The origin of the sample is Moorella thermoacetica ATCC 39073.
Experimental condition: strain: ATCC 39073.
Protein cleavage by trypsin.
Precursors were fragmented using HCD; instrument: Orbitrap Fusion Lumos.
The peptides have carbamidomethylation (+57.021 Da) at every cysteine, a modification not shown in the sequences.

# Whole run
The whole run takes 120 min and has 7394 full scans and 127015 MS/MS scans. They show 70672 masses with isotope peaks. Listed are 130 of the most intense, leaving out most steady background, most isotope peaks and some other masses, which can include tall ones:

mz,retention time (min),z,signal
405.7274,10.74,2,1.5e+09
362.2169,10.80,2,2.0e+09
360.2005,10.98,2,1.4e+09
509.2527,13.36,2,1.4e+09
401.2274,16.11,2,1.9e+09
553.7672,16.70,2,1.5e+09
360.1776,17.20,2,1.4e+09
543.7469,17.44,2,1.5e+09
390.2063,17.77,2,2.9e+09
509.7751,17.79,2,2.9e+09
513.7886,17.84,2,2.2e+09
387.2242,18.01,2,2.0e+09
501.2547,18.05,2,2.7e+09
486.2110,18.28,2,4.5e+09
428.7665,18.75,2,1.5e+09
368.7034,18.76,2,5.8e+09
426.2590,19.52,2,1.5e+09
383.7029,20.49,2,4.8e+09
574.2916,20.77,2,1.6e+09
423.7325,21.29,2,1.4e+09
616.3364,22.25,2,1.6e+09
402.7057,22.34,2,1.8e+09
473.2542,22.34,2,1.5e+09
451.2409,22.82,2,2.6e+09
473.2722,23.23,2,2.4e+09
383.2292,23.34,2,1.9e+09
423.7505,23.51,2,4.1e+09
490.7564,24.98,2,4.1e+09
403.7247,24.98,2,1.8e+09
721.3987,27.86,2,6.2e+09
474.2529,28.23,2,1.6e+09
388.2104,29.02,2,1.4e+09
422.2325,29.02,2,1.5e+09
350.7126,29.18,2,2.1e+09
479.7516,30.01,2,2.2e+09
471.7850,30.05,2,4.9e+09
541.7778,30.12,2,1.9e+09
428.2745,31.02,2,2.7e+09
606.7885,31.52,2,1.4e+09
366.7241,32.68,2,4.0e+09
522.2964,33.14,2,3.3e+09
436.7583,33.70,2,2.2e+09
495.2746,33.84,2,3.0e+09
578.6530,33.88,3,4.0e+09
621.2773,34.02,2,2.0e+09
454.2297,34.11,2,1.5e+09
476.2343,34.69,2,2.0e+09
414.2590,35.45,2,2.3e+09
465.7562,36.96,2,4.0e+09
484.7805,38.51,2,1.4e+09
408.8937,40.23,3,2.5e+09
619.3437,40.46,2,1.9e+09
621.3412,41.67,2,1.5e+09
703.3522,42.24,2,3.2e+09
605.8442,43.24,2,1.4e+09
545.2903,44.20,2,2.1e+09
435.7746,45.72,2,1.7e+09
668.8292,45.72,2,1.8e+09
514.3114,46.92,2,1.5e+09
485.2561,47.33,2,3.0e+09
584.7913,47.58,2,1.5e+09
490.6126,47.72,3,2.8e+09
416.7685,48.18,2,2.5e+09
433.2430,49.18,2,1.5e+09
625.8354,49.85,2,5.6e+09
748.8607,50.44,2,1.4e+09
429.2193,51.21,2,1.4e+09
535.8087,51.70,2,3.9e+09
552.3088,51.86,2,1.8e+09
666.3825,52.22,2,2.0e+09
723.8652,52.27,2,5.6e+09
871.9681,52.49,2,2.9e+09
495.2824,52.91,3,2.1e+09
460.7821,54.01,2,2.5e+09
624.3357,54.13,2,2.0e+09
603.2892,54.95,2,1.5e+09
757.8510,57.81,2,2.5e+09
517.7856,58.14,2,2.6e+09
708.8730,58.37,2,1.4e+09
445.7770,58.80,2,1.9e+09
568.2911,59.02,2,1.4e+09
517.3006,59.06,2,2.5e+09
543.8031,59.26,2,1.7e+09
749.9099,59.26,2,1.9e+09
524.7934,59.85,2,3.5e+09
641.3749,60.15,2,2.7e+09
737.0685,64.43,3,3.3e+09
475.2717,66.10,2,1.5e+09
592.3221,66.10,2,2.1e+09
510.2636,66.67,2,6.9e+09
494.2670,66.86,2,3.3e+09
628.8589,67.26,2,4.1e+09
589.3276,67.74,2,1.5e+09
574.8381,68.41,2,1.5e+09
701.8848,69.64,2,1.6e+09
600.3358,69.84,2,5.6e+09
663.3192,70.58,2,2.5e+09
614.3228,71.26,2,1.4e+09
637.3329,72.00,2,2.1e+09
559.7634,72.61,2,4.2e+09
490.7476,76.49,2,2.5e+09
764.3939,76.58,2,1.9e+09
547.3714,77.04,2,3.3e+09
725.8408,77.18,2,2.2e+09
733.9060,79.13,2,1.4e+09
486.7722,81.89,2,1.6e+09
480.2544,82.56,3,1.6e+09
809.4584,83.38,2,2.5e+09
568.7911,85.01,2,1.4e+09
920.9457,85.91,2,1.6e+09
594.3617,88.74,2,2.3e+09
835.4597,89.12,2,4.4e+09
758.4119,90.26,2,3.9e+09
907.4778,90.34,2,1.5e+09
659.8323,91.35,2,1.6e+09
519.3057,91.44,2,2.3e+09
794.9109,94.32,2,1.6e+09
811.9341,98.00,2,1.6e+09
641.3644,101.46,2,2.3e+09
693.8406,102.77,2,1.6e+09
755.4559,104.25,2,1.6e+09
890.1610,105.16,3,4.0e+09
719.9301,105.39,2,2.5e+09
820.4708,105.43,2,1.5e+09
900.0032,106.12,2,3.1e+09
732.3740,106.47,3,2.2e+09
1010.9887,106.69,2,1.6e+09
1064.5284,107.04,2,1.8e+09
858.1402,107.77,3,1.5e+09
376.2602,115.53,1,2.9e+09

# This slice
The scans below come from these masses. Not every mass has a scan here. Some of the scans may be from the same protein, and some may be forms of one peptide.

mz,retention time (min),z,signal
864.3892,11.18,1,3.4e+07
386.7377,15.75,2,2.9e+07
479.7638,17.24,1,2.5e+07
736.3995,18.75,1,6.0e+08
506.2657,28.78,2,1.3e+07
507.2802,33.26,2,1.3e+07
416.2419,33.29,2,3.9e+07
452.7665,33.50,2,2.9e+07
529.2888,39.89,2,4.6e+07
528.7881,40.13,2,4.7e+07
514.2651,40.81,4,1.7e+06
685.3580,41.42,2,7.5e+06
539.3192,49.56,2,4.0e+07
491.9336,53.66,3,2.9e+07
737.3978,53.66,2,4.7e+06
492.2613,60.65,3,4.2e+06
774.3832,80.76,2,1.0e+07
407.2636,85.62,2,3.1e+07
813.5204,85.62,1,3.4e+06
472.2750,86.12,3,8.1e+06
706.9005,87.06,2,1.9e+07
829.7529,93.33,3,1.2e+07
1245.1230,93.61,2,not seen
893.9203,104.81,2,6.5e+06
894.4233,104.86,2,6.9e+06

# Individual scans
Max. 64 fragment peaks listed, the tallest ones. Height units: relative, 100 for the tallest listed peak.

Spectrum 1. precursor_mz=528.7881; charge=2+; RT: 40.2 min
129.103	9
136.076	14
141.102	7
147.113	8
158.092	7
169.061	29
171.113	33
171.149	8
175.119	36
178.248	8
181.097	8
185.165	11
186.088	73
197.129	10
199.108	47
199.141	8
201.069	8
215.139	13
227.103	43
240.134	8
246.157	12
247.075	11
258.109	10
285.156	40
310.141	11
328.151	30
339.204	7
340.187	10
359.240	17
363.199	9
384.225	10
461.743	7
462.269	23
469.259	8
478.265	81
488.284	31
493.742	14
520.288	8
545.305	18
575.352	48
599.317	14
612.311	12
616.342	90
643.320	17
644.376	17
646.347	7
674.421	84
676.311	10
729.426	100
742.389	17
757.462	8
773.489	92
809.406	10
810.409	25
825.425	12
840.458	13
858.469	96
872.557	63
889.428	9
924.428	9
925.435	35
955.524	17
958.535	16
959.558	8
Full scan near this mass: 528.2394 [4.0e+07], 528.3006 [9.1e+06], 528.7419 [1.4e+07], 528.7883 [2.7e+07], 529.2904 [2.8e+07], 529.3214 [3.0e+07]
Annotated peaks: 729.426 -> y6, 858.469 -> y7, 616.342 -> y5, 478.265 -> y8^2, 199.108 -> b2, 227.103 -> PE internal, 175.119 -> y1, 171.113 -> a2, 488.284 -> y4, 328.151 -> b3, 955.524 -> y8, 359.240 -> y3, 599.317 -> y5-17, 840.458 -> y7-18, 246.157 -> y2, 310.141 -> b3-18, 340.187 -> PEI internal, 258.109 -> QE internal, 469.259 -> y8-18^2, 181.097 -> b2-18, 158.092 -> y1-17
Plausible peptides:
1) TPEIQELAR | almost certain
From: Carbon monoxide dehydrogenase (Moth_1972, Q2RH19)
Further peaks fit a co-eluting peptide: GQVVVLVTSR, 2+, precursor 529.32. Ions: 186.088 -> b2, 285.156 -> b3, 363.199 -> y3, 384.225 -> b4, 462.269 -> y4, 575.352 -> y5, 674.421 -> y6, 773.489 -> y7, 872.557 -> y8

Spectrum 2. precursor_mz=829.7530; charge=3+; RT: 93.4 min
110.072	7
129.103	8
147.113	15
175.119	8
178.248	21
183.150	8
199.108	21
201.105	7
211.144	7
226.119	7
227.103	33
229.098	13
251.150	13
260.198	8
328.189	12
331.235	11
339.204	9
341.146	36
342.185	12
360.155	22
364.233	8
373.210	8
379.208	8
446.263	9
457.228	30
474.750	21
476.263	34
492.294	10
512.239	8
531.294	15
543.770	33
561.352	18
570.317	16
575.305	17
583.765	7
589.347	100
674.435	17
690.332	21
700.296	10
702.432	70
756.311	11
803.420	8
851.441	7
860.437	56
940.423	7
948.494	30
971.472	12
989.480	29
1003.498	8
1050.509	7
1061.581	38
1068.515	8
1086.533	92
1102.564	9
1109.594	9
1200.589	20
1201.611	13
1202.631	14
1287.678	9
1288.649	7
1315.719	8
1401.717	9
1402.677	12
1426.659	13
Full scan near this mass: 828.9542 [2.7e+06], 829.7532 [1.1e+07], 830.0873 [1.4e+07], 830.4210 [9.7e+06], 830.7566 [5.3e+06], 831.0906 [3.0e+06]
Annotated peaks: 589.347 -> b6, 1086.533 -> y10, 702.432 -> b7, 860.437 -> y8, 1061.581 -> b10, 341.146 -> PEN internal, 476.263 -> PGAIH internal, 543.770 -> y10^2, 227.103 -> PE internal, 989.480 -> y9, 360.155 -> PFD internal, 199.108 -> PE-28 internal, 690.332 -> y6, 561.352 -> a6, 575.305 -> y5, 674.435 -> a7, 531.294 -> b10^2, 147.113 -> y1, 251.150 -> IH internal, 971.472 -> y9-18, 331.235 -> y3, 700.296 -> PFDPEN internal, 339.204 -> b4, 1401.717 -> b13, 1287.678 -> b12, 446.263 -> y4, 379.208 -> GAIH internal, 183.150 -> a2, 364.233 -> IHI internal, 803.420 -> y7, 260.198 -> y2, 129.103 -> y1-18, 1068.515 -> y10-18, 512.239 -> PEGLD internal, 110.072 -> imm. H, 226.119 -> PGA internal, 211.144 -> b2
Plausible peptides:
1) IPGAIHIPFDPENPEGLDEDALK | almost certain
From: Carbon monoxide dehydrogenase (Moth_1972, Q2RH19)

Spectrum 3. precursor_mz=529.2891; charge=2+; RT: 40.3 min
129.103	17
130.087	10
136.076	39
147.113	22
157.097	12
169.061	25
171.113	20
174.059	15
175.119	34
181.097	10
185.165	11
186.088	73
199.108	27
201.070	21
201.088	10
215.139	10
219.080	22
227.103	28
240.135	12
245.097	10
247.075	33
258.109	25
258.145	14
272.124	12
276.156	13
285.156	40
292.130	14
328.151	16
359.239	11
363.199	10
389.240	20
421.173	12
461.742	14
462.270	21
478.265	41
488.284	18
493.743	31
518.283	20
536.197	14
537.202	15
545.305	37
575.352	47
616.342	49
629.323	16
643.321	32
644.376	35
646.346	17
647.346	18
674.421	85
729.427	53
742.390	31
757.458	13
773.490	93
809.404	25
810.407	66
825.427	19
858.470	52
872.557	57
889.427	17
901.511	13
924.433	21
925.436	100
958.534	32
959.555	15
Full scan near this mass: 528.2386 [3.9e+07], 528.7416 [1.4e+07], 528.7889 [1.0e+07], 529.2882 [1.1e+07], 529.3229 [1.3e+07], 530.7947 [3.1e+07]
Annotated peaks: 729.427 -> y6, 858.470 -> y7, 616.342 -> y5, 478.265 -> y8^2, 175.119 -> y1, 199.108 -> b2, 171.113 -> a2, 488.284 -> y4, 328.151 -> b3, 359.239 -> y3, 181.097 -> b2-18
Plausible peptides:
1) TPEIQELAR isolated at M+1 | almost certain
From: Carbon monoxide dehydrogenase (Moth_1972, Q2RH19)

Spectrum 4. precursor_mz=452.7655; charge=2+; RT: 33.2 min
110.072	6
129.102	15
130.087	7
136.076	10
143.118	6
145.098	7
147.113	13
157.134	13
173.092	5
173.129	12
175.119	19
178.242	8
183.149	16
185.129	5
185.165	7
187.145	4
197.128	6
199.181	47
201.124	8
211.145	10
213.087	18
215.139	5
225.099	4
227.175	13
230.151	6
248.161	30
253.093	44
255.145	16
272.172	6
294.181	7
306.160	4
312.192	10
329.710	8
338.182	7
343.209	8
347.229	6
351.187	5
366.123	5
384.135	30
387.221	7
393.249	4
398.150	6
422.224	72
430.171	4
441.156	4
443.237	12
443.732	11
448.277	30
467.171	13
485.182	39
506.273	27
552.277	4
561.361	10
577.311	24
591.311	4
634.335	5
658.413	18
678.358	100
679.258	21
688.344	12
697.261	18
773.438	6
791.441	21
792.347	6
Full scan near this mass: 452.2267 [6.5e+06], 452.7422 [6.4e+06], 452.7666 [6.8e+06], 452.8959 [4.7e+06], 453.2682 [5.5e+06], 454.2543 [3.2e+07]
Annotated peaks: 678.358 -> y6, 199.181 -> a2, 506.273 -> y4, 577.311 -> y5, 791.441 -> y7, 175.119 -> y1, 255.145 -> y2-17, 227.175 -> b2, 136.076 -> imm. Y, 343.209 -> y3, 387.221 -> y7-18^2, 272.172 -> y2
Plausible peptides:
1) ILTAYAPR | almost certain
From: Carbon monoxide dehydrogenase (Moth_1972, Q2RH19)
Further peaks fit a co-eluting peptide: DHMTPDPITVTK, 3+, precursor 452.23. Ions: 147.113 -> y1, 248.161 -> y2, 253.093 -> b2, 347.229 -> y3, 384.135 -> b3, 448.277 -> y4, 485.182 -> b4, 561.361 -> y5, 658.413 -> y6, 697.261 -> b6, 773.438 -> y7

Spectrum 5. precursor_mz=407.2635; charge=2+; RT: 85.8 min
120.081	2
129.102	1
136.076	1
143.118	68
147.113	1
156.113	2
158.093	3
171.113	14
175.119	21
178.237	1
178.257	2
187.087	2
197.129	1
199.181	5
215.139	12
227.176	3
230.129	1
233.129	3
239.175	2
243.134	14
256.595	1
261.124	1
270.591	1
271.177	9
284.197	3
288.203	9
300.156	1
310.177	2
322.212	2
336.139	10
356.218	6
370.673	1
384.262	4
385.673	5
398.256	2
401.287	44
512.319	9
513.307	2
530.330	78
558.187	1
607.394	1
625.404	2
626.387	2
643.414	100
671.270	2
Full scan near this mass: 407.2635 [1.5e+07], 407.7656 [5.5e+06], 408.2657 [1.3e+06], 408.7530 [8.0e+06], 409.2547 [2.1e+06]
Annotated peaks: 643.414 -> y5, 530.330 -> y4, 143.118 -> a2, 401.287 -> y3, 175.119 -> y1, 243.134 -> LE internal, 171.113 -> b2, 215.139 -> LE-28 internal, 512.319 -> y4-18, 271.177 -> y2-17, 288.203 -> y2, 356.218 -> LLE internal, 199.181 -> LL-28 internal, 384.262 -> y3-17, 284.197 -> b3, 158.093 -> y1-17, 227.176 -> LL internal, 626.387 -> y5-17, 398.256 -> p-18^2, 513.307 -> y4-17, 625.404 -> y5-18, 322.212 -> y5^2
Plausible peptides:
1) GLLELLR | almost certain
From: Carbon monoxide dehydrogenase (Moth_1972, Q2RH19)

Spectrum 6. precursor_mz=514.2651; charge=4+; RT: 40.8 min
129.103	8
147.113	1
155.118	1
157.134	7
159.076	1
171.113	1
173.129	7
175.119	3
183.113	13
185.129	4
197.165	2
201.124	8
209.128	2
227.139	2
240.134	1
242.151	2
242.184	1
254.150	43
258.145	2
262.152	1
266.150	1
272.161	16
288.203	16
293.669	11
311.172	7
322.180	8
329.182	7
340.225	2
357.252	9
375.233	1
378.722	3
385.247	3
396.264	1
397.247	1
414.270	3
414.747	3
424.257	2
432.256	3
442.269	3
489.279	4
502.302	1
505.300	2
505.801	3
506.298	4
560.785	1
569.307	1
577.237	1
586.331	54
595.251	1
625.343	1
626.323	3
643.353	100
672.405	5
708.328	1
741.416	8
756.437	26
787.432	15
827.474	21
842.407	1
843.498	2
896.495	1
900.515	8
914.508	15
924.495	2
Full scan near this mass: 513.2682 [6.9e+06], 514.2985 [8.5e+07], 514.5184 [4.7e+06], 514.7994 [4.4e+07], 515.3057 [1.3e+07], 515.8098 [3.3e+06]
Annotated peaks: 787.432 -> y14^2, 129.103 -> y1-18, 258.145 -> y2-18, 708.328 -> b6, 560.785 -> y10^2, 595.251 -> b5, 896.495 -> y16-18^2, 147.113 -> y1, 577.237 -> b5-18
Plausible peptides:
1) EDHVNILIHGHSPVMVEK | highly likely
From: Carbon monoxide dehydrogenase (Moth_1972, Q2RH19)
Further peaks fit a co-eluting peptide: LSALGPGGLSR, 2+, precursor 514.30. Ions: 175.119 -> y1, 201.124 -> b2, 262.152 -> y2, 272.161 -> b3, 385.247 -> b4, 432.256 -> y4, 442.269 -> b5, 489.279 -> y5, 586.331 -> y6, 643.353 -> y7, 756.437 -> y8, 827.474 -> y9, 914.508 -> y10

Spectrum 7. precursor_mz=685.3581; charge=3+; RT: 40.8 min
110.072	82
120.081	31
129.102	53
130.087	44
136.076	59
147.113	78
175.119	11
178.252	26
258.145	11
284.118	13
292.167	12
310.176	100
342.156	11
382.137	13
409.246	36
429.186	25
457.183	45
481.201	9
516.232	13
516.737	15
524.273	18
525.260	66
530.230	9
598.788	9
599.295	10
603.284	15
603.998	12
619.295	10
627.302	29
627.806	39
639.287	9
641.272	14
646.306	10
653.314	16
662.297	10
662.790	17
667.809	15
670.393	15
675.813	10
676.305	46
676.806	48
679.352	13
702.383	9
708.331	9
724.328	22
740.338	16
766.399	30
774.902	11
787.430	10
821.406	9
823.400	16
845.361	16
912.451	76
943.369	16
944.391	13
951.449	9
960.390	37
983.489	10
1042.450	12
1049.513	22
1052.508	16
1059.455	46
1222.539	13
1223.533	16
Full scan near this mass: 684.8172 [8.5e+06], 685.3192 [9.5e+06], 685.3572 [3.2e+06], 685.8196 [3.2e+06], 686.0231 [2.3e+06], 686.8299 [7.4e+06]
Same neutral mass as scan 6, in a different charge state and at about the same time. Recurring here: scan 6's b6, y1 and y14^2.
Annotated peaks: 110.072 -> imm. H, 147.113 -> y1, 129.102 -> y1-18, 130.087 -> y1-17, 766.399 -> b14-17^2, 679.352 -> p-18^3, 382.137 -> b3, 603.998 -> y16^3, 774.902 -> b14^2, 258.145 -> y2-18, 983.489 -> y9, 787.430 -> y14^2, 481.201 -> b4, 702.383 -> y6, 821.406 -> b7, 708.331 -> b6
Plausible peptides:
1) EDHVNILIHGHSPVMVEK | highly likely
From: Carbon monoxide dehydrogenase (Moth_1972, Q2RH19)
Further peaks fit a co-eluting peptide: IGM[Oxidation]TQVFDETGR, 2+, precursor 685.33. Ions: 175.119 -> y1, 724.328 -> y6, 823.400 -> y7, 951.449 -> y8, 1052.508 -> y9

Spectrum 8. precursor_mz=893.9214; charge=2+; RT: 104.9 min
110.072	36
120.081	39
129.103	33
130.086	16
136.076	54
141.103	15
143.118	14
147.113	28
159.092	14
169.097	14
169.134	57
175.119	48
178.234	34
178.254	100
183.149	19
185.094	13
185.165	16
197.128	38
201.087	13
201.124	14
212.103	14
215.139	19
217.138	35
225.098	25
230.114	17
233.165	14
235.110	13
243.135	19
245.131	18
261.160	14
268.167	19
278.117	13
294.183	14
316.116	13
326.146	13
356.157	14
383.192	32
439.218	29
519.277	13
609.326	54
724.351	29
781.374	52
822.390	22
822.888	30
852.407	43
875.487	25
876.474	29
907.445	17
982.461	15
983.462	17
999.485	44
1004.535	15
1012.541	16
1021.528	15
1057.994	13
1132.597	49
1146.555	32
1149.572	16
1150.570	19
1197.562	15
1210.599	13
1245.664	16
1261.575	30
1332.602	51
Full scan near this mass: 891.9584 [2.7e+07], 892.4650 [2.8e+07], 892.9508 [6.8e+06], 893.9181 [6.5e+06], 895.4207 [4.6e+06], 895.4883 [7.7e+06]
Annotated peaks: 136.076 -> imm. Y, 609.326 -> y5, 781.374 -> y7, 1332.602 -> y12, 999.485 -> y9, 852.407 -> y8, 120.081 -> imm. F, 129.103 -> y1-18, 383.192 -> PVAD internal, 1146.555 -> y10, 1261.575 -> y11, 724.351 -> y6, 439.218 -> y3, 147.113 -> y1, 268.167 -> PVA internal, 983.462 -> y9-17 isotope, 130.086 -> y1-17, 982.461 -> y9-17, 356.157 -> b4
Plausible peptides:
1) GSNPVADFFAGDGLYEK | almost certain
From: Carbon monoxide dehydrogenase (Moth_1972, Q2RH19)

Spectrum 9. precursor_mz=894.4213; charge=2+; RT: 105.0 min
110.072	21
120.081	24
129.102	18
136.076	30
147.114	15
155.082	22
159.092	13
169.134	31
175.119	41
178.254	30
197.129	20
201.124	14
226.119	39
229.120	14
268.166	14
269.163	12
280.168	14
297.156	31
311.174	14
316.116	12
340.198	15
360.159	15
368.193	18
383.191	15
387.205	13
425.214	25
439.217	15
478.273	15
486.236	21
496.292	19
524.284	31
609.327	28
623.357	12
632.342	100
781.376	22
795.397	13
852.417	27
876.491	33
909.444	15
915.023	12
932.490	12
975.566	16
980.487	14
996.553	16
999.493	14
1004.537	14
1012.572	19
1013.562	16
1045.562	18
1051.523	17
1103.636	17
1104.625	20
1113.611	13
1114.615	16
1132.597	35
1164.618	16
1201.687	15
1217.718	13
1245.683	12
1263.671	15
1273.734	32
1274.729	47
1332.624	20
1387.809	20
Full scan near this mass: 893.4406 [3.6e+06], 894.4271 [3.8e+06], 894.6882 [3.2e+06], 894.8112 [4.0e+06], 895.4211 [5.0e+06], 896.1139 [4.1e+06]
Annotated peaks: 136.076 -> imm. Y, 609.327 -> y5, 852.417 -> y8, 120.081 -> imm. F, 781.376 -> y7, 1332.624 -> y12, 129.102 -> y1-18, 147.114 -> y1, 439.217 -> y3, 999.493 -> y9
Plausible peptides:
1) GSNPVADFFAGDGLYEK isolated at M+1 | highly likely
From: Carbon monoxide dehydrogenase (Moth_1972, Q2RH19)

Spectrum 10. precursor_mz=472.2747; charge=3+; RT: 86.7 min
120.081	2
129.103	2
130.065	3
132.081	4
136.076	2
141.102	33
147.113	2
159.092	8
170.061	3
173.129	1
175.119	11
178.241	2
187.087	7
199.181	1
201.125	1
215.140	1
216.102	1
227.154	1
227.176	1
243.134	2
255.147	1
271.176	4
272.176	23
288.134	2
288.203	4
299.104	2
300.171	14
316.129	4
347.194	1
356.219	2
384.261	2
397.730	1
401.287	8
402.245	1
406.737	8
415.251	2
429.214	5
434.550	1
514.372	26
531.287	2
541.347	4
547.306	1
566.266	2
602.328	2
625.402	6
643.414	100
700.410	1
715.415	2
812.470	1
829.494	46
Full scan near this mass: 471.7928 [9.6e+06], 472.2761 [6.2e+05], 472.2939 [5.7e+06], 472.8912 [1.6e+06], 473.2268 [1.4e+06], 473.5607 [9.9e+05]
Annotated peaks: 175.119 -> y1, 159.092 -> imm. W, 541.347 -> y5, 271.176 -> y5^2, 243.134 -> b2, 215.140 -> a2, 255.147 -> y2-17
Plausible peptides:
1) IETWQTLGVLPR isolated at M+2 | less likely
2) KIVDLMLAELNR | less likely
Different peptides fit this precursor.
From: Carbon monoxide dehydrogenase (Moth_1972, Q2RH19), if the peptide is right

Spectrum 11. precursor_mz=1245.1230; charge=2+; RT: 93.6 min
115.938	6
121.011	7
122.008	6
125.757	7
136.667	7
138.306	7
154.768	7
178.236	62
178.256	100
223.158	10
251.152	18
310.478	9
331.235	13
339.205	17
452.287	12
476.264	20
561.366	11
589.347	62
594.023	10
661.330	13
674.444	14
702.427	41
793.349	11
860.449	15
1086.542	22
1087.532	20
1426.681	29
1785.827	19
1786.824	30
Annotated peaks: 589.347 -> b6, 702.427 -> b7, 1786.824 -> y16 isotope, 1426.681 -> y13, 1086.542 -> y10, 476.264 -> PGAIH internal, 1785.827 -> y16, 339.205 -> b4, 860.449 -> y8, 331.235 -> y3, 452.287 -> b5
Plausible peptides:
1) IPGAIHIPFDPENPEGLDEDALK isolated at M+2 | highly likely
From: Carbon monoxide dehydrogenase (Moth_1972, Q2RH19)

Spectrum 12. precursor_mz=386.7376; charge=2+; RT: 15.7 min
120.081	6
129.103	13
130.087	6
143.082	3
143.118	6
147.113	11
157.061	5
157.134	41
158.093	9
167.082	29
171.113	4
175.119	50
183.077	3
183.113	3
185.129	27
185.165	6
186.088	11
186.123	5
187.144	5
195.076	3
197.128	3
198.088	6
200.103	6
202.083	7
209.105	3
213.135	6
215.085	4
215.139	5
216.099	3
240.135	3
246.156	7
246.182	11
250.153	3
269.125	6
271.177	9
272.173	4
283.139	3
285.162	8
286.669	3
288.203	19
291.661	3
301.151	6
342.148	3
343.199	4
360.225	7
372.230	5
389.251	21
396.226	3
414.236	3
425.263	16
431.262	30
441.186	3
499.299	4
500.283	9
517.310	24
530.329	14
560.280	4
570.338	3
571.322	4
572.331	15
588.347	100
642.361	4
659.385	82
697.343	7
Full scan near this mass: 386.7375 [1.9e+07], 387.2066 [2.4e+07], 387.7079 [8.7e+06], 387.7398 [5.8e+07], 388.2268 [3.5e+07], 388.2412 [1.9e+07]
Annotated peaks: 588.347 -> y5, 659.385 -> y6, 175.119 -> y1, 157.134 -> a2, 185.129 -> b2, 517.310 -> y4, 389.251 -> y3, 288.203 -> y2, 500.283 -> y4-17, 271.177 -> y2-17, 158.093 -> y1-17, 200.103 -> AQ internal, 301.151 -> AQT internal, 215.139 -> TI internal, 187.144 -> TI-28 internal, 499.299 -> y4-18, 571.322 -> y5-17, 343.199 -> QTI internal, 642.361 -> y6-17, 250.153 -> y4-18^2, 283.139 -> AQT-18 internal, 414.236 -> AQTI internal, 570.338 -> y5-18, 143.082 -> AA internal, 197.128 -> TI-18 internal
Plausible peptides:
1) LAAQTIR | almost certain
From: Carbon monoxide dehydrogenase (Moth_1972, Q2RH19)

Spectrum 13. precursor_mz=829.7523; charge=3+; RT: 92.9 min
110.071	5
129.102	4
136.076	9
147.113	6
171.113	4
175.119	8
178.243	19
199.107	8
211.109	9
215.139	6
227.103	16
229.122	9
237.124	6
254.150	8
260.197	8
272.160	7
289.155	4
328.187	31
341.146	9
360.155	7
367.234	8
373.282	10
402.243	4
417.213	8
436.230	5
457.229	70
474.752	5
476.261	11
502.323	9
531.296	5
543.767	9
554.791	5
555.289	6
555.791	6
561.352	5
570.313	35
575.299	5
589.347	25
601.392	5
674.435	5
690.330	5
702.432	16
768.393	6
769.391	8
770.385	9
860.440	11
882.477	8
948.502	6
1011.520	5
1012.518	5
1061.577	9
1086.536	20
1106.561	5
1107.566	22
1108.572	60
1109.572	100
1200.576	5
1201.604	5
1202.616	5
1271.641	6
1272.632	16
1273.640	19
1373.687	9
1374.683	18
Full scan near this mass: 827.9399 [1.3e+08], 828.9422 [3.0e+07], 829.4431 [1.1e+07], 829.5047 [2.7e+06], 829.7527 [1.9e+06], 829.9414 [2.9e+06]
The same precursor as scan 2. The peaks in common include scan 2's b10^2, y1, y2, y5, y6, y8, y10 and y10^2.
Annotated peaks: 589.347 -> b6, 1086.536 -> y10, 702.432 -> b7, 860.440 -> y8, 1061.577 -> b10, 543.767 -> y10^2, 260.197 -> y2, 147.113 -> y1, 531.296 -> b10^2, 110.071 -> imm. H, 561.352 -> a6, 575.299 -> y5, 674.435 -> a7, 1200.576 -> y11, 690.330 -> y6, 129.102 -> y1-18
Plausible peptides:
1) IPGAIHIPFDPENPEGLDEDALK | highly likely
From: Carbon monoxide dehydrogenase (Moth_1972, Q2RH19)

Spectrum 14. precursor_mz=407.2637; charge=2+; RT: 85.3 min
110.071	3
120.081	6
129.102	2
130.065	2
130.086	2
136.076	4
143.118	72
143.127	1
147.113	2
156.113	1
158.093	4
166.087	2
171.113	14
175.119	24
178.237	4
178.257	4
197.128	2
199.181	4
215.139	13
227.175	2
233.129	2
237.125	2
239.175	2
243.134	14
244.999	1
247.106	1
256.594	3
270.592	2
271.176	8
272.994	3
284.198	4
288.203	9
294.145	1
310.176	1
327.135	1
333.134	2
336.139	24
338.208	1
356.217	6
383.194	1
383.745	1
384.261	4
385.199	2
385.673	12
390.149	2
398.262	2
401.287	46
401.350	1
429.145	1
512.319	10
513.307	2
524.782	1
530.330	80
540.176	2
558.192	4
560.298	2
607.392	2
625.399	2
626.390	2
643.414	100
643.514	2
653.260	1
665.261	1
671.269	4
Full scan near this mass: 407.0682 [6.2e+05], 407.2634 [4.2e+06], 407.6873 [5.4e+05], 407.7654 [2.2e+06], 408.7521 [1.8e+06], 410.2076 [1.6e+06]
Same precursor as scan 5 and at about the same time. The peaks in common include scan 5's b2, b3, y1, y2, y3, y4 and y5.
Annotated peaks: 643.414 -> y5, 530.330 -> y4, 143.118 -> a2, 401.287 -> y3, 175.119 -> y1, 171.113 -> b2, 243.134 -> LE internal, 215.139 -> LE-28 internal, 512.319 -> y4-18, 288.203 -> y2, 271.176 -> y2-17, 356.217 -> LLE internal, 384.261 -> y3-17, 199.181 -> LL-28 internal, 284.198 -> b3, 158.093 -> y1-17, 625.399 -> y5-18, 227.175 -> LL internal, 513.307 -> y4-17, 626.390 -> y5-17, 398.262 -> p-18^2, 338.208 -> LLE-18 internal
Plausible peptides:
1) GLLELLR | almost certain
From: Carbon monoxide dehydrogenase (Moth_1972, Q2RH19)

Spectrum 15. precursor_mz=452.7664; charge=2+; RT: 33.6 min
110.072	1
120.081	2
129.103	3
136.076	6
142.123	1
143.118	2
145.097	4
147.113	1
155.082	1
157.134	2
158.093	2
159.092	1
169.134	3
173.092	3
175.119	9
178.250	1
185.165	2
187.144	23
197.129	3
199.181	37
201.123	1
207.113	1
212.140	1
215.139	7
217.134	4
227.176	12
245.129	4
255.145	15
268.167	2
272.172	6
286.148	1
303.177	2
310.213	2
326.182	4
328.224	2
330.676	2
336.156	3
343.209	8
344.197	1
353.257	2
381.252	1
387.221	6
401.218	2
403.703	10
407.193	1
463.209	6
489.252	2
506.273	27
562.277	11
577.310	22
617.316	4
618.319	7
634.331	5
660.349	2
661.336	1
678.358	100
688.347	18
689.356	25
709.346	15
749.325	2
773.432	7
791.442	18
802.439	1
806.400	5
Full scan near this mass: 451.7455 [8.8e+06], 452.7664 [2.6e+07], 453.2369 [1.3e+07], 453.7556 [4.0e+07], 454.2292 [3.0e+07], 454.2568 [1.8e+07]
The same precursor as scan 4 and at about the same time. Shared peaks include that scan's b2, y1, y2, y3, y4, y5, y6 and y7.
Annotated peaks: 678.358 -> y6, 199.181 -> a2, 506.273 -> y4, 187.144 -> LT-28 internal, 577.310 -> y5, 791.442 -> y7, 255.145 -> y2-17, 227.176 -> b2, 175.119 -> y1, 343.209 -> y3, 773.432 -> y7-18, 215.139 -> LT internal, 387.221 -> y7-18^2, 272.172 -> y2, 136.076 -> imm. Y, 145.097 -> TA-28 internal, 326.182 -> y3-17, 245.129 -> y4-17^2, 336.156 -> TAY internal, 173.092 -> TA internal, 310.213 -> b3-18, 660.349 -> y6-18, 158.093 -> y1-17, 328.224 -> b3, 330.676 -> y6-18^2, 155.082 -> TA-18 internal, 407.193 -> TAYA internal, 661.336 -> y6-17, 381.252 -> b4-18
Plausible peptides:
1) ILTAYAPR | almost certain
From: Carbon monoxide dehydrogenase (Moth_1972, Q2RH19)
Further peaks fit a co-eluting peptide: VPFVCGAR, 2+, precursor 453.24. Ions: 197.129 -> b2, 303.177 -> y3, 344.197 -> b3, 463.209 -> y4, 562.277 -> y5, 709.346 -> y6, 806.400 -> y7

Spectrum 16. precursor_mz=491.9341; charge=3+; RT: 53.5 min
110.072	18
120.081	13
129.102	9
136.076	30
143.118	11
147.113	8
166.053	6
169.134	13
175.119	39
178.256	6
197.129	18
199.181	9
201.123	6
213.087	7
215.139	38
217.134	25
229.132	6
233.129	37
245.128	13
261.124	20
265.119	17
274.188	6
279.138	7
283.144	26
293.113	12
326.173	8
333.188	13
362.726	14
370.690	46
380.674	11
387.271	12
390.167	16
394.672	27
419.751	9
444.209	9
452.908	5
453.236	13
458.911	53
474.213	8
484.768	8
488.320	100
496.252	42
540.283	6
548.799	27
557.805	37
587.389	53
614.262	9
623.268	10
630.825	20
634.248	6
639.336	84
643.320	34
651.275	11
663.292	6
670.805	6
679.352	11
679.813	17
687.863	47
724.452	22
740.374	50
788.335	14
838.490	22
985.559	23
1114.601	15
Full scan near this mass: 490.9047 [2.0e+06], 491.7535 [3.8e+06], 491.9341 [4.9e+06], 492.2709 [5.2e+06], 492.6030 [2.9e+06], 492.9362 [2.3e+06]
Annotated peaks: 488.320 -> y4, 639.336 -> y10^2, 458.911 -> y11^3, 587.389 -> y5, 687.863 -> y11^2, 175.119 -> y1, 215.139 -> TI internal, 557.805 -> y9^2, 233.129 -> PY-28 internal, 136.076 -> imm. Y, 548.799 -> y9-18^2, 985.559 -> y8, 838.490 -> y7, 724.452 -> y6, 261.124 -> PY internal, 630.825 -> y10-17^2, 197.129 -> b2, 110.072 -> imm. H, 265.119 -> YE-28 internal, 390.167 -> PYE internal, 1114.601 -> y9, 362.726 -> y6^2, 788.335 -> PYEFNH internal, 120.081 -> imm. F, 169.134 -> a2, 387.271 -> y3, 293.113 -> YE internal, 679.352 -> y11-17^2, 651.275 -> PYEFN internal, 444.209 -> b7^2, 419.751 -> y7^2, 484.768 -> y8-17^2, 201.123 -> VT internal, 274.188 -> y2
Plausible peptides:
1) VPYEFNHVTIVR | almost certain
From: Carbon monoxide dehydrogenase (Moth_1972, Q2RH19)

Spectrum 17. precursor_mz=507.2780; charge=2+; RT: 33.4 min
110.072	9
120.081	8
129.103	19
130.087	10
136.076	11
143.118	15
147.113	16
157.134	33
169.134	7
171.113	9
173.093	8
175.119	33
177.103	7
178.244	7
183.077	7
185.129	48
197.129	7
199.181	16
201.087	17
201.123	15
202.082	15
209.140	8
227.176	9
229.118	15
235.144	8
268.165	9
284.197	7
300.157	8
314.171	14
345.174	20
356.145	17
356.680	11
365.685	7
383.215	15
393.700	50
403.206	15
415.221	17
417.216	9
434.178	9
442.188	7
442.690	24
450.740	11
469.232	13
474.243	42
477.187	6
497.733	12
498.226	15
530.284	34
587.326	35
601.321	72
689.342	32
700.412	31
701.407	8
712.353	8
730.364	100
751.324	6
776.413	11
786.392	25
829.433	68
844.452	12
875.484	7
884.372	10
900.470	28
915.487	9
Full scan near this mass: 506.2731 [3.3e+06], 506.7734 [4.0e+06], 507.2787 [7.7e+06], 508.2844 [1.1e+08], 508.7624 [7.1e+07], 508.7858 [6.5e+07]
Annotated peaks: 730.364 -> y6, 601.321 -> y5, 829.433 -> y7, 185.129 -> b2, 530.284 -> y4, 157.134 -> a2, 175.119 -> y1, 900.470 -> y8, 415.221 -> y7^2, 383.215 -> y3, 229.118 -> VE internal, 201.123 -> VE-28 internal, 143.118 -> AV-28 internal, 450.740 -> y8^2, 356.680 -> y6-18^2, 171.113 -> AV internal, 110.072 -> imm. H, 300.157 -> AVE internal, 712.353 -> y6-18, 120.081 -> imm. F, 284.197 -> b3, 365.685 -> y6^2
Plausible peptides:
1) LAVEAFAHR | highly likely
From: Carbon monoxide dehydrogenase (Moth_1972, Q2RH19)
Further peaks fit a co-eluting peptide: EAILIAGGNR, 2+, precursor 507.29. Ions: 201.087 -> b2, 314.171 -> b3, 403.206 -> y4, 474.243 -> y5, 587.326 -> y6, 700.412 -> y7

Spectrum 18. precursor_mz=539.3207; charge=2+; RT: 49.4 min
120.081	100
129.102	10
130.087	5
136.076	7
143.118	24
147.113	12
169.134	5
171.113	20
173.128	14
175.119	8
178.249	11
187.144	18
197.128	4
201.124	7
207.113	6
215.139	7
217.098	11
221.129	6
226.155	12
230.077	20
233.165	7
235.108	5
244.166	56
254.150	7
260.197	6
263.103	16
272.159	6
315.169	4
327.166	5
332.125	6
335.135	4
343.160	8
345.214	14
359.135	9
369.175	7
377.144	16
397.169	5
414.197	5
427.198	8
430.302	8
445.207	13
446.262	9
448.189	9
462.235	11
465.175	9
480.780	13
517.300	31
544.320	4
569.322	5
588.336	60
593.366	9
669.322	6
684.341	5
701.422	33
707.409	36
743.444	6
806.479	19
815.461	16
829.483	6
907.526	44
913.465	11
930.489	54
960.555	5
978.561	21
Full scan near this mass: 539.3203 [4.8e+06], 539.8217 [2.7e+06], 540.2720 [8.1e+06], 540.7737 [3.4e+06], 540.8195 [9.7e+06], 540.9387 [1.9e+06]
Annotated peaks: 244.166 -> a3, 907.526 -> y8, 707.409 -> y6, 143.118 -> a2, 978.561 -> y9, 171.113 -> b2, 806.479 -> y7, 480.780 -> y9-18^2, 147.113 -> y1, 129.102 -> y1-18, 593.366 -> y5, 430.302 -> y4, 254.150 -> b3-18, 136.076 -> imm. Y, 272.159 -> b3, 260.197 -> y2, 130.087 -> y1-17, 960.555 -> y9-18, 315.169 -> TVN internal, 335.135 -> NYG internal
Plausible peptides:
1) VATVNYGILK | almost certain
From: Carbon monoxide dehydrogenase (Moth_1972, Q2RH19)

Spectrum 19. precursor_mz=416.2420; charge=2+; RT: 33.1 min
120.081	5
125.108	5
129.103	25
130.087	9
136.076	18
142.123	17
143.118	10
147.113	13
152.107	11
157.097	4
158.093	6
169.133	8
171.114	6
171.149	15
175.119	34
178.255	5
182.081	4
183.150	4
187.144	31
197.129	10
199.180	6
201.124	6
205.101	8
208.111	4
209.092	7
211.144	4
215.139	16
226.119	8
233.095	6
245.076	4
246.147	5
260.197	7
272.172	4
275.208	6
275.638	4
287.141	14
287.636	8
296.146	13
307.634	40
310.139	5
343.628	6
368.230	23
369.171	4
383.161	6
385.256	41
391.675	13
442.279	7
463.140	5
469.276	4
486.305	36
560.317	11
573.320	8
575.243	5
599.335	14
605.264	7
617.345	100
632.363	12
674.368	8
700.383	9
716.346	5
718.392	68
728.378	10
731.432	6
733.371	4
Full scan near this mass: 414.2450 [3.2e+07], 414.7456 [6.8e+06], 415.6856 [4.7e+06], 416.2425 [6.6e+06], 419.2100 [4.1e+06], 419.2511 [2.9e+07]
Annotated peaks: 617.345 -> y5, 718.392 -> y6, 385.256 -> y3, 486.305 -> y4, 175.119 -> y1, 187.144 -> a2, 368.230 -> y3-17, 215.139 -> b2, 599.335 -> y5-18, 197.129 -> b2-18, 700.383 -> y6-18, 205.101 -> TM-28 internal, 158.093 -> y1-17, 233.095 -> TM internal, 183.150 -> PI-28 internal, 469.276 -> y4-17, 211.144 -> PI internal
Plausible peptides:
1) LTMTPIR | almost certain
From: Carbon monoxide dehydrogenase (Moth_1972, Q2RH19)

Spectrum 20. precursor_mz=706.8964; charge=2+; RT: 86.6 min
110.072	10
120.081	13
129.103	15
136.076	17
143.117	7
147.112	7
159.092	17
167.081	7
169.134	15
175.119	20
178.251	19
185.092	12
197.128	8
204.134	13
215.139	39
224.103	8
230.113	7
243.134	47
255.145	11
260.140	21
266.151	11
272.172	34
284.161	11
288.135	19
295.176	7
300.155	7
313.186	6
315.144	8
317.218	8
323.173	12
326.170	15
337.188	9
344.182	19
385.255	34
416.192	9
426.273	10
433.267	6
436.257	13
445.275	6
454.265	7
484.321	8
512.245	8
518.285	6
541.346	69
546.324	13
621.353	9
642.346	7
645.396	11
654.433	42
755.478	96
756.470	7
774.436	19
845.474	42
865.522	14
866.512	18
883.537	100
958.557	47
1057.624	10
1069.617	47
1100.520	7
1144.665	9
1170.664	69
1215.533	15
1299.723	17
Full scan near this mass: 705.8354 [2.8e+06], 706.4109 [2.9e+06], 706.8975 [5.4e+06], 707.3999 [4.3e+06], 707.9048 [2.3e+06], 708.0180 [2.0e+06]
Annotated peaks: 883.537 -> y8, 755.478 -> y7, 541.346 -> y5, 1170.664 -> y10, 243.134 -> b2, 1069.617 -> y9, 654.433 -> y6, 215.139 -> a2, 272.172 -> y2, 385.255 -> y3, 260.140 -> TW-28 internal, 175.119 -> y1, 288.135 -> TW internal, 344.182 -> b3, 866.512 -> y8-17, 159.092 -> imm. W, 326.170 -> b3-18, 865.522 -> y8-18, 255.145 -> y2-17, 416.192 -> TWQ internal, 315.144 -> WQ internal, 484.321 -> y4, 230.113 -> QT internal, 433.267 -> y8-18^2
Plausible peptides:
1) IETWQTLGVLPR | almost certain
From: Carbon monoxide dehydrogenase (Moth_1972, Q2RH19)
Further peaks fit a co-eluting peptide: IGPSVLAEVTQIGK, 2+, precursor 706.42. Ions: 147.112 -> y1, 204.134 -> y2, 317.218 -> y3, 445.275 -> y4, 454.265 -> b5, 546.324 -> y5, 645.396 -> y6, 774.436 -> y7, 845.474 -> y8, 958.557 -> y9, 1057.624 -> y10, 1144.665 -> y11

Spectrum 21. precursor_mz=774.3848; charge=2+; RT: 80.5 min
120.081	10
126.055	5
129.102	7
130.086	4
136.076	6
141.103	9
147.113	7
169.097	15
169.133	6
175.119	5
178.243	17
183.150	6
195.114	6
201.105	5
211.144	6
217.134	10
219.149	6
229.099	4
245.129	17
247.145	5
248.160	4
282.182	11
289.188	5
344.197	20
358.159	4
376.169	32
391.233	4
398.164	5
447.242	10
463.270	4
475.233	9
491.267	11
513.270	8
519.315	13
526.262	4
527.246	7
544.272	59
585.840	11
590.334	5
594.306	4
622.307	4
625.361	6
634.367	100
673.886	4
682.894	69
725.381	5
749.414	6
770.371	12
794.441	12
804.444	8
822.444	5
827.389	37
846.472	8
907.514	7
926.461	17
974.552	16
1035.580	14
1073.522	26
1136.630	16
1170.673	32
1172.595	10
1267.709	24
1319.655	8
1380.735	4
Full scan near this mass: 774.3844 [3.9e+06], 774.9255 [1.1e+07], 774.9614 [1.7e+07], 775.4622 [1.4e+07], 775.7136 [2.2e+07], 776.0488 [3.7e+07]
Annotated peaks: 544.272 -> y5, 827.389 -> y8, 376.169 -> b3, 1073.522 -> y10, 344.197 -> PFV internal, 926.461 -> y9, 770.371 -> y7, 491.267 -> PFVF internal, 120.081 -> imm. F, 1172.595 -> y11, 447.242 -> a4, 475.233 -> b4, 1319.655 -> y12, 527.246 -> y5-17, 147.113 -> y1, 129.102 -> y1-18, 201.105 -> a2, 590.334 -> PFVFV internal, 526.262 -> y5-18, 594.306 -> a5, 358.159 -> b3-18, 622.307 -> b5, 130.086 -> y1-17, 229.099 -> b2
Plausible peptides:
1) MPFVFVGPEPGNEK | almost certain
From: Carbon monoxide dehydrogenase (Moth_1972, Q2RH19)
Further peaks fit a co-eluting peptide: APIMTGALGSTFIAAK, 2+, precursor 774.93. Ions: 169.097 -> b2, 282.182 -> b3, 289.188 -> y3, 794.441 -> y8, 1035.580 -> y11, 1136.630 -> y12

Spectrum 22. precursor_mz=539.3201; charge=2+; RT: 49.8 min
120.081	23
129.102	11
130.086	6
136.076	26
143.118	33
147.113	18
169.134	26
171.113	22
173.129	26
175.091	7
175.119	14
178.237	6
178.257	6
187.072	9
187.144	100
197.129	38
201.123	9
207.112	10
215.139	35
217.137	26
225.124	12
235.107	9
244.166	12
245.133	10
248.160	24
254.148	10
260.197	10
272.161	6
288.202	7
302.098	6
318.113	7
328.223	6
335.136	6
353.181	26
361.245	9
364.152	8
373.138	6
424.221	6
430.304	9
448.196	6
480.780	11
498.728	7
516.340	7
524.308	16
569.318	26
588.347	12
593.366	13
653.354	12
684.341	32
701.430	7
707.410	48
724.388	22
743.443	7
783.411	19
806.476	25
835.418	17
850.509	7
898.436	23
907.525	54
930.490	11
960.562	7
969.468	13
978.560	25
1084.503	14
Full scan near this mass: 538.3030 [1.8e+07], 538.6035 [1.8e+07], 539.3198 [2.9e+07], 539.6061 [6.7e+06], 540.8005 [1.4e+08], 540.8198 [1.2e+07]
The same precursor as scan 18 and at about the same time. The peaks in common include that scan's y1, y2, y4, y5, y6, y7, y8 and y9.
Annotated peaks: 907.525 -> y8, 707.410 -> y6, 143.118 -> a2, 136.076 -> imm. Y, 978.560 -> y9, 806.476 -> y7, 171.113 -> b2, 147.113 -> y1, 593.366 -> y5, 244.166 -> a3, 129.102 -> y1-18, 480.780 -> y9-18^2, 254.148 -> b3-18, 260.197 -> y2, 430.304 -> y4, 130.086 -> y1-17, 272.161 -> b3, 335.136 -> NYG internal
Plausible peptides:
1) VATVNYGILK | almost certain
From: Carbon monoxide dehydrogenase (Moth_1972, Q2RH19)
Further peaks fit a co-eluting peptide: TILMADADVDGSHIR, 3+, precursor 538.60. Ions: 175.119 -> y1, 215.139 -> b2, 288.202 -> y2, 328.223 -> b3, 569.318 -> y5, 684.341 -> y6, 783.411 -> y7, 898.436 -> y8, 1084.503 -> y10

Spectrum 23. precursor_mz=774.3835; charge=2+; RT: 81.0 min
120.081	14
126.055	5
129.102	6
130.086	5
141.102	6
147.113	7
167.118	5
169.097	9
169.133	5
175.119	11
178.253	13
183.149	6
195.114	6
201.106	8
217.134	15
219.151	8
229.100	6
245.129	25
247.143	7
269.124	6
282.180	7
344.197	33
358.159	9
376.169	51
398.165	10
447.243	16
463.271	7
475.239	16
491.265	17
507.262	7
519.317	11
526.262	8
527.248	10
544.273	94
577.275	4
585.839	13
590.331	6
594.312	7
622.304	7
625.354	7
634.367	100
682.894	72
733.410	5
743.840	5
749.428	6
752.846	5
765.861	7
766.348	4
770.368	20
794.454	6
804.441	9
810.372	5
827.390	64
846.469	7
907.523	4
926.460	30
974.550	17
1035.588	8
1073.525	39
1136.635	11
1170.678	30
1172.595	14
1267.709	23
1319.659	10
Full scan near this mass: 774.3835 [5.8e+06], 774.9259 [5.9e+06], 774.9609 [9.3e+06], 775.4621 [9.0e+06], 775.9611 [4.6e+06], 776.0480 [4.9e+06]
The same precursor as scan 21. The peaks in common include scan 21's y1, y5, y7, y8, y9, y10, y11 and y12.
Annotated peaks: 544.273 -> y5, 827.390 -> y8, 376.169 -> b3, 1073.525 -> y10, 344.197 -> PFV internal, 926.460 -> y9, 245.129 -> PF internal, 770.368 -> y7, 491.265 -> PFVF internal, 447.243 -> a4, 475.239 -> b4, 217.134 -> PF-28 internal, 1172.595 -> y11, 120.081 -> imm. F, 398.165 -> EPGN internal, 1319.659 -> y12, 527.248 -> y5-17, 358.159 -> b3-18, 526.262 -> y5-18, 201.106 -> a2, 219.151 -> FV-28 internal, 247.143 -> FV internal, 594.312 -> a5, 765.861 -> p-17^2, 622.304 -> b5, 147.113 -> y1, 229.100 -> b2, 269.124 -> PGN internal, 129.102 -> y1-18, 590.331 -> PFVFV internal, 810.372 -> y8-17, 130.086 -> y1-17
Plausible peptides:
1) MPFVFVGPEPGNEK | almost certain
From: Carbon monoxide dehydrogenase (Moth_1972, Q2RH19)
Further peaks fit a co-eluting peptide: LAPPPVGLAVDLGTTK, 2+, precursor 774.96. Ions: 282.180 -> b3, 519.317 -> y5, 733.410 -> y7, 804.441 -> y8, 974.550 -> y10, 1170.678 -> y12

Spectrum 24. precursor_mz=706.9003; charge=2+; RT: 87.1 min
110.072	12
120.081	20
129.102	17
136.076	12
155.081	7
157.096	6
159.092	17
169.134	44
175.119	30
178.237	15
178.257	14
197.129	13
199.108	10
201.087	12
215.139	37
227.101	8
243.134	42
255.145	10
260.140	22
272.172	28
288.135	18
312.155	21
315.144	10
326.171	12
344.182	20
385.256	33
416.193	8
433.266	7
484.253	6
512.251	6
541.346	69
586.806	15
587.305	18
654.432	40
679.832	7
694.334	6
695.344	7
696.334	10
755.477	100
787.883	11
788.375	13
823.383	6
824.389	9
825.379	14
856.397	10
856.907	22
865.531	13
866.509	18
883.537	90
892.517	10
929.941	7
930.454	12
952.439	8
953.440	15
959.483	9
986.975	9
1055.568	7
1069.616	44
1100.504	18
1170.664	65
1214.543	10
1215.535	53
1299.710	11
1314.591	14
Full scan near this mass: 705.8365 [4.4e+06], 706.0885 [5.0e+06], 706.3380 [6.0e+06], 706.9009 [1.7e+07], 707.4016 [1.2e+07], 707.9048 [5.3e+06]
The same precursor as scan 20. The peaks in common include that scan's y2, y3, y5, y6, y7, y8, y9 and y10.
Annotated peaks: 755.477 -> y7, 883.537 -> y8, 541.346 -> y5, 1170.664 -> y10, 1069.616 -> y9, 243.134 -> b2, 654.432 -> y6, 215.139 -> a2, 385.256 -> y3, 175.119 -> y1, 272.172 -> y2, 260.140 -> TW-28 internal, 344.182 -> b3, 866.509 -> y8-17, 288.135 -> TW internal, 129.102 -> GV-28 internal, 159.092 -> imm. W, 865.531 -> y8-18, 326.171 -> b3-18, 1299.710 -> y11, 255.145 -> y2-17, 315.144 -> WQ internal, 416.193 -> TWQ internal, 433.266 -> y8-18^2, 157.096 -> GV internal, 512.251 -> b4-18
Plausible peptides:
1) IETWQTLGVLPR | almost certain
From: Carbon monoxide dehydrogenase (Moth_1972, Q2RH19)

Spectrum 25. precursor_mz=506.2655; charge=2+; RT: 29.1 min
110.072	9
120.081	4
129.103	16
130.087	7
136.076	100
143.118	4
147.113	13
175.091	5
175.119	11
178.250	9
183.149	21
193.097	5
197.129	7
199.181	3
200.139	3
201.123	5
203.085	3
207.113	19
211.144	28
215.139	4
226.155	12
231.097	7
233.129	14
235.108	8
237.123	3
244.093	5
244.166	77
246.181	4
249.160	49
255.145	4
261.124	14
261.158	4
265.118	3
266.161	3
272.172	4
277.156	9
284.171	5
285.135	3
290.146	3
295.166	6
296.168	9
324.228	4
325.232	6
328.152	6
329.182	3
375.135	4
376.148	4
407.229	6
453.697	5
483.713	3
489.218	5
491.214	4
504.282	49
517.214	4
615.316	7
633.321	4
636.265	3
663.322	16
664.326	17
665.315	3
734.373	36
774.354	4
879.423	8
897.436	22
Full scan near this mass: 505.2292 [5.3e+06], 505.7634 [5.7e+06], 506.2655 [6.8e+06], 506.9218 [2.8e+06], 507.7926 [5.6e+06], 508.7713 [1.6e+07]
Annotated peaks: 136.076 -> imm. Y, 244.166 -> y2, 504.282 -> y4, 249.160 -> a2, 734.373 -> y6, 897.436 -> y7, 129.103 -> y1-18, 233.129 -> PY-28 internal, 261.124 -> PY internal, 147.113 -> y1, 226.155 -> y2-18, 277.156 -> b2, 879.423 -> y7-18, 130.087 -> y1-17, 615.316 -> y5-18, 231.097 -> TE internal, 407.229 -> y3, 328.152 -> TEP internal, 491.214 -> YTEP internal, 633.321 -> y5, 265.118 -> YT internal, 237.123 -> YT-28 internal
Plausible peptides:
1) IYTEPYPK isolated at M+1 | almost certain
From: Carbon monoxide dehydrogenase (Moth_1972, Q2RH19)

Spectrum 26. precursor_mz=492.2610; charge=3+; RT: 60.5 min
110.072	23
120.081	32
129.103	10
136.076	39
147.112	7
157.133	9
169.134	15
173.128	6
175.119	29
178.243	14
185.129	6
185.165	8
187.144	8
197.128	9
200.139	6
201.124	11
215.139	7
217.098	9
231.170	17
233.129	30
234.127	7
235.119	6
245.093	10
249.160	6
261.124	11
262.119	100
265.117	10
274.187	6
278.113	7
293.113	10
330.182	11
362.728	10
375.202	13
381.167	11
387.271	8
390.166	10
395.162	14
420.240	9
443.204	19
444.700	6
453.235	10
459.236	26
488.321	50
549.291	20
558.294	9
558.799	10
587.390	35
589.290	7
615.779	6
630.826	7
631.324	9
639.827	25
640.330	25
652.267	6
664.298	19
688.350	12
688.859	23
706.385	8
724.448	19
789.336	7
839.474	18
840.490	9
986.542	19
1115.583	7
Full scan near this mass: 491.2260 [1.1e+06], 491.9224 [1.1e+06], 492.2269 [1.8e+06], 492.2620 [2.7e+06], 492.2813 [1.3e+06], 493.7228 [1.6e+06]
Relative to scan 16, this peptide measures about 0.98 Da heavier. Recurring here: that scan's b2, y1, y2, y3, y4, y5, y6 and y6^2. Moved by the same mass, divided by the ion's charge: that scan's b7^2 to 444.700, y7 to 839.474, y7^2 to 420.240, y8 to 986.542, y9 to 1115.583.
Annotated peaks: 488.321 -> y4, 136.076 -> imm. Y, 587.390 -> y5, 120.081 -> imm. F, 233.129 -> PY-28 internal, 175.119 -> y1, 459.236 -> y11^3, 640.330 -> y10^2 isotope, 639.827 -> y10^2, 110.072 -> imm. H, 549.291 -> y9-18^2, 724.448 -> y6, 986.542 -> y8, 839.474 -> y7, 169.134 -> a2, 688.350 -> y11^2, 201.124 -> VT internal, 261.124 -> PY internal, 362.728 -> y6^2, 390.166 -> PYE internal, 293.113 -> YE internal, 265.117 -> YE-28 internal, 558.799 -> y9^2 isotope, 197.128 -> b2, 631.324 -> y10-18^2 isotope, 558.294 -> y9^2, 420.240 -> y7^2, 387.271 -> y3, 187.144 -> TI-28 internal, 215.139 -> TI internal, 1115.583 -> y9, 630.826 -> y10-18^2, 173.128 -> VT-28 internal, 444.700 -> b7^2, 274.187 -> y2
Plausible peptides:
1) VPYEFN[Deamidated]HVTIVR | almost certain
From: Carbon monoxide dehydrogenase (Moth_1972, Q2RH19)

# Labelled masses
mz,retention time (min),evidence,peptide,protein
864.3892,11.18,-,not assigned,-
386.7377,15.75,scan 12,LAAQTIR,Carbon monoxide dehydrogenase (Q2RH19)
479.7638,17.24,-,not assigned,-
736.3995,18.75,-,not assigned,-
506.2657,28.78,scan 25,IYTEPYPK isolated at M+1,Carbon monoxide dehydrogenase (Q2RH19)
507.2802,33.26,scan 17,LAVEAFAHR,Carbon monoxide dehydrogenase (Q2RH19)
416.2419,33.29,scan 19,LTMTPIR,Carbon monoxide dehydrogenase (Q2RH19)
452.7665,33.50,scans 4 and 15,ILTAYAPR,Carbon monoxide dehydrogenase (Q2RH19)
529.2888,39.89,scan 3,TPEIQELAR isolated at M+1,Carbon monoxide dehydrogenase (Q2RH19)
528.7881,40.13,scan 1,TPEIQELAR,Carbon monoxide dehydrogenase (Q2RH19)
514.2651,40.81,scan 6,EDHVNILIHGHSPVMVEK,Carbon monoxide dehydrogenase (Q2RH19)
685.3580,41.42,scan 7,EDHVNILIHGHSPVMVEK,Carbon monoxide dehydrogenase (Q2RH19)
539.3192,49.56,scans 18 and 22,VATVNYGILK,Carbon monoxide dehydrogenase (Q2RH19)
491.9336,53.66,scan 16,VPYEFNHVTIVR,Carbon monoxide dehydrogenase (Q2RH19)
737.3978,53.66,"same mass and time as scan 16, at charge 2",VPYEFNHVTIVR,Carbon monoxide dehydrogenase (Q2RH19)
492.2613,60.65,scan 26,VPYEFN[Deamidated]HVTIVR,Carbon monoxide dehydrogenase (Q2RH19)
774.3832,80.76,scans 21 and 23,MPFVFVGPEPGNEK,Carbon monoxide dehydrogenase (Q2RH19)
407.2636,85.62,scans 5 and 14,GLLELLR,Carbon monoxide dehydrogenase (Q2RH19)
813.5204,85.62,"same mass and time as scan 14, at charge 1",GLLELLR,Carbon monoxide dehydrogenase (Q2RH19)
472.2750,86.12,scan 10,IETWQTLGVLPR isolated at M+2 (only a guess),"Carbon monoxide dehydrogenase (Q2RH19), if the peptide is right"
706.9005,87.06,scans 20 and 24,IETWQTLGVLPR,Carbon monoxide dehydrogenase (Q2RH19)
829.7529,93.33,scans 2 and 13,IPGAIHIPFDPENPEGLDEDALK,Carbon monoxide dehydrogenase (Q2RH19)
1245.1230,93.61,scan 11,IPGAIHIPFDPENPEGLDEDALK isolated at M+2,Carbon monoxide dehydrogenase (Q2RH19)
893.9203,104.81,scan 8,GSNPVADFFAGDGLYEK,Carbon monoxide dehydrogenase (Q2RH19)
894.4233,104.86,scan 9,GSNPVADFFAGDGLYEK isolated at M+1,Carbon monoxide dehydrogenase (Q2RH19)

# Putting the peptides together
- Scans 1, 2, 3, 4, 5, 6, 7, 8, 9, 11, 12, 13, 14, 15, 16, 17, 18, 19, 20, 21, 22, 23, 24, 25 and 26: 14 peptides of Carbon monoxide dehydrogenase (Moth_1972, Q2RH19). These scans cover residues 167-181, 184-195, 253-280, 287-295, 372-394, 398-406, 438-444, 462-473, 552-565, 607-623 and 628-642 of its 655 residues. Scan 10 may belong here too.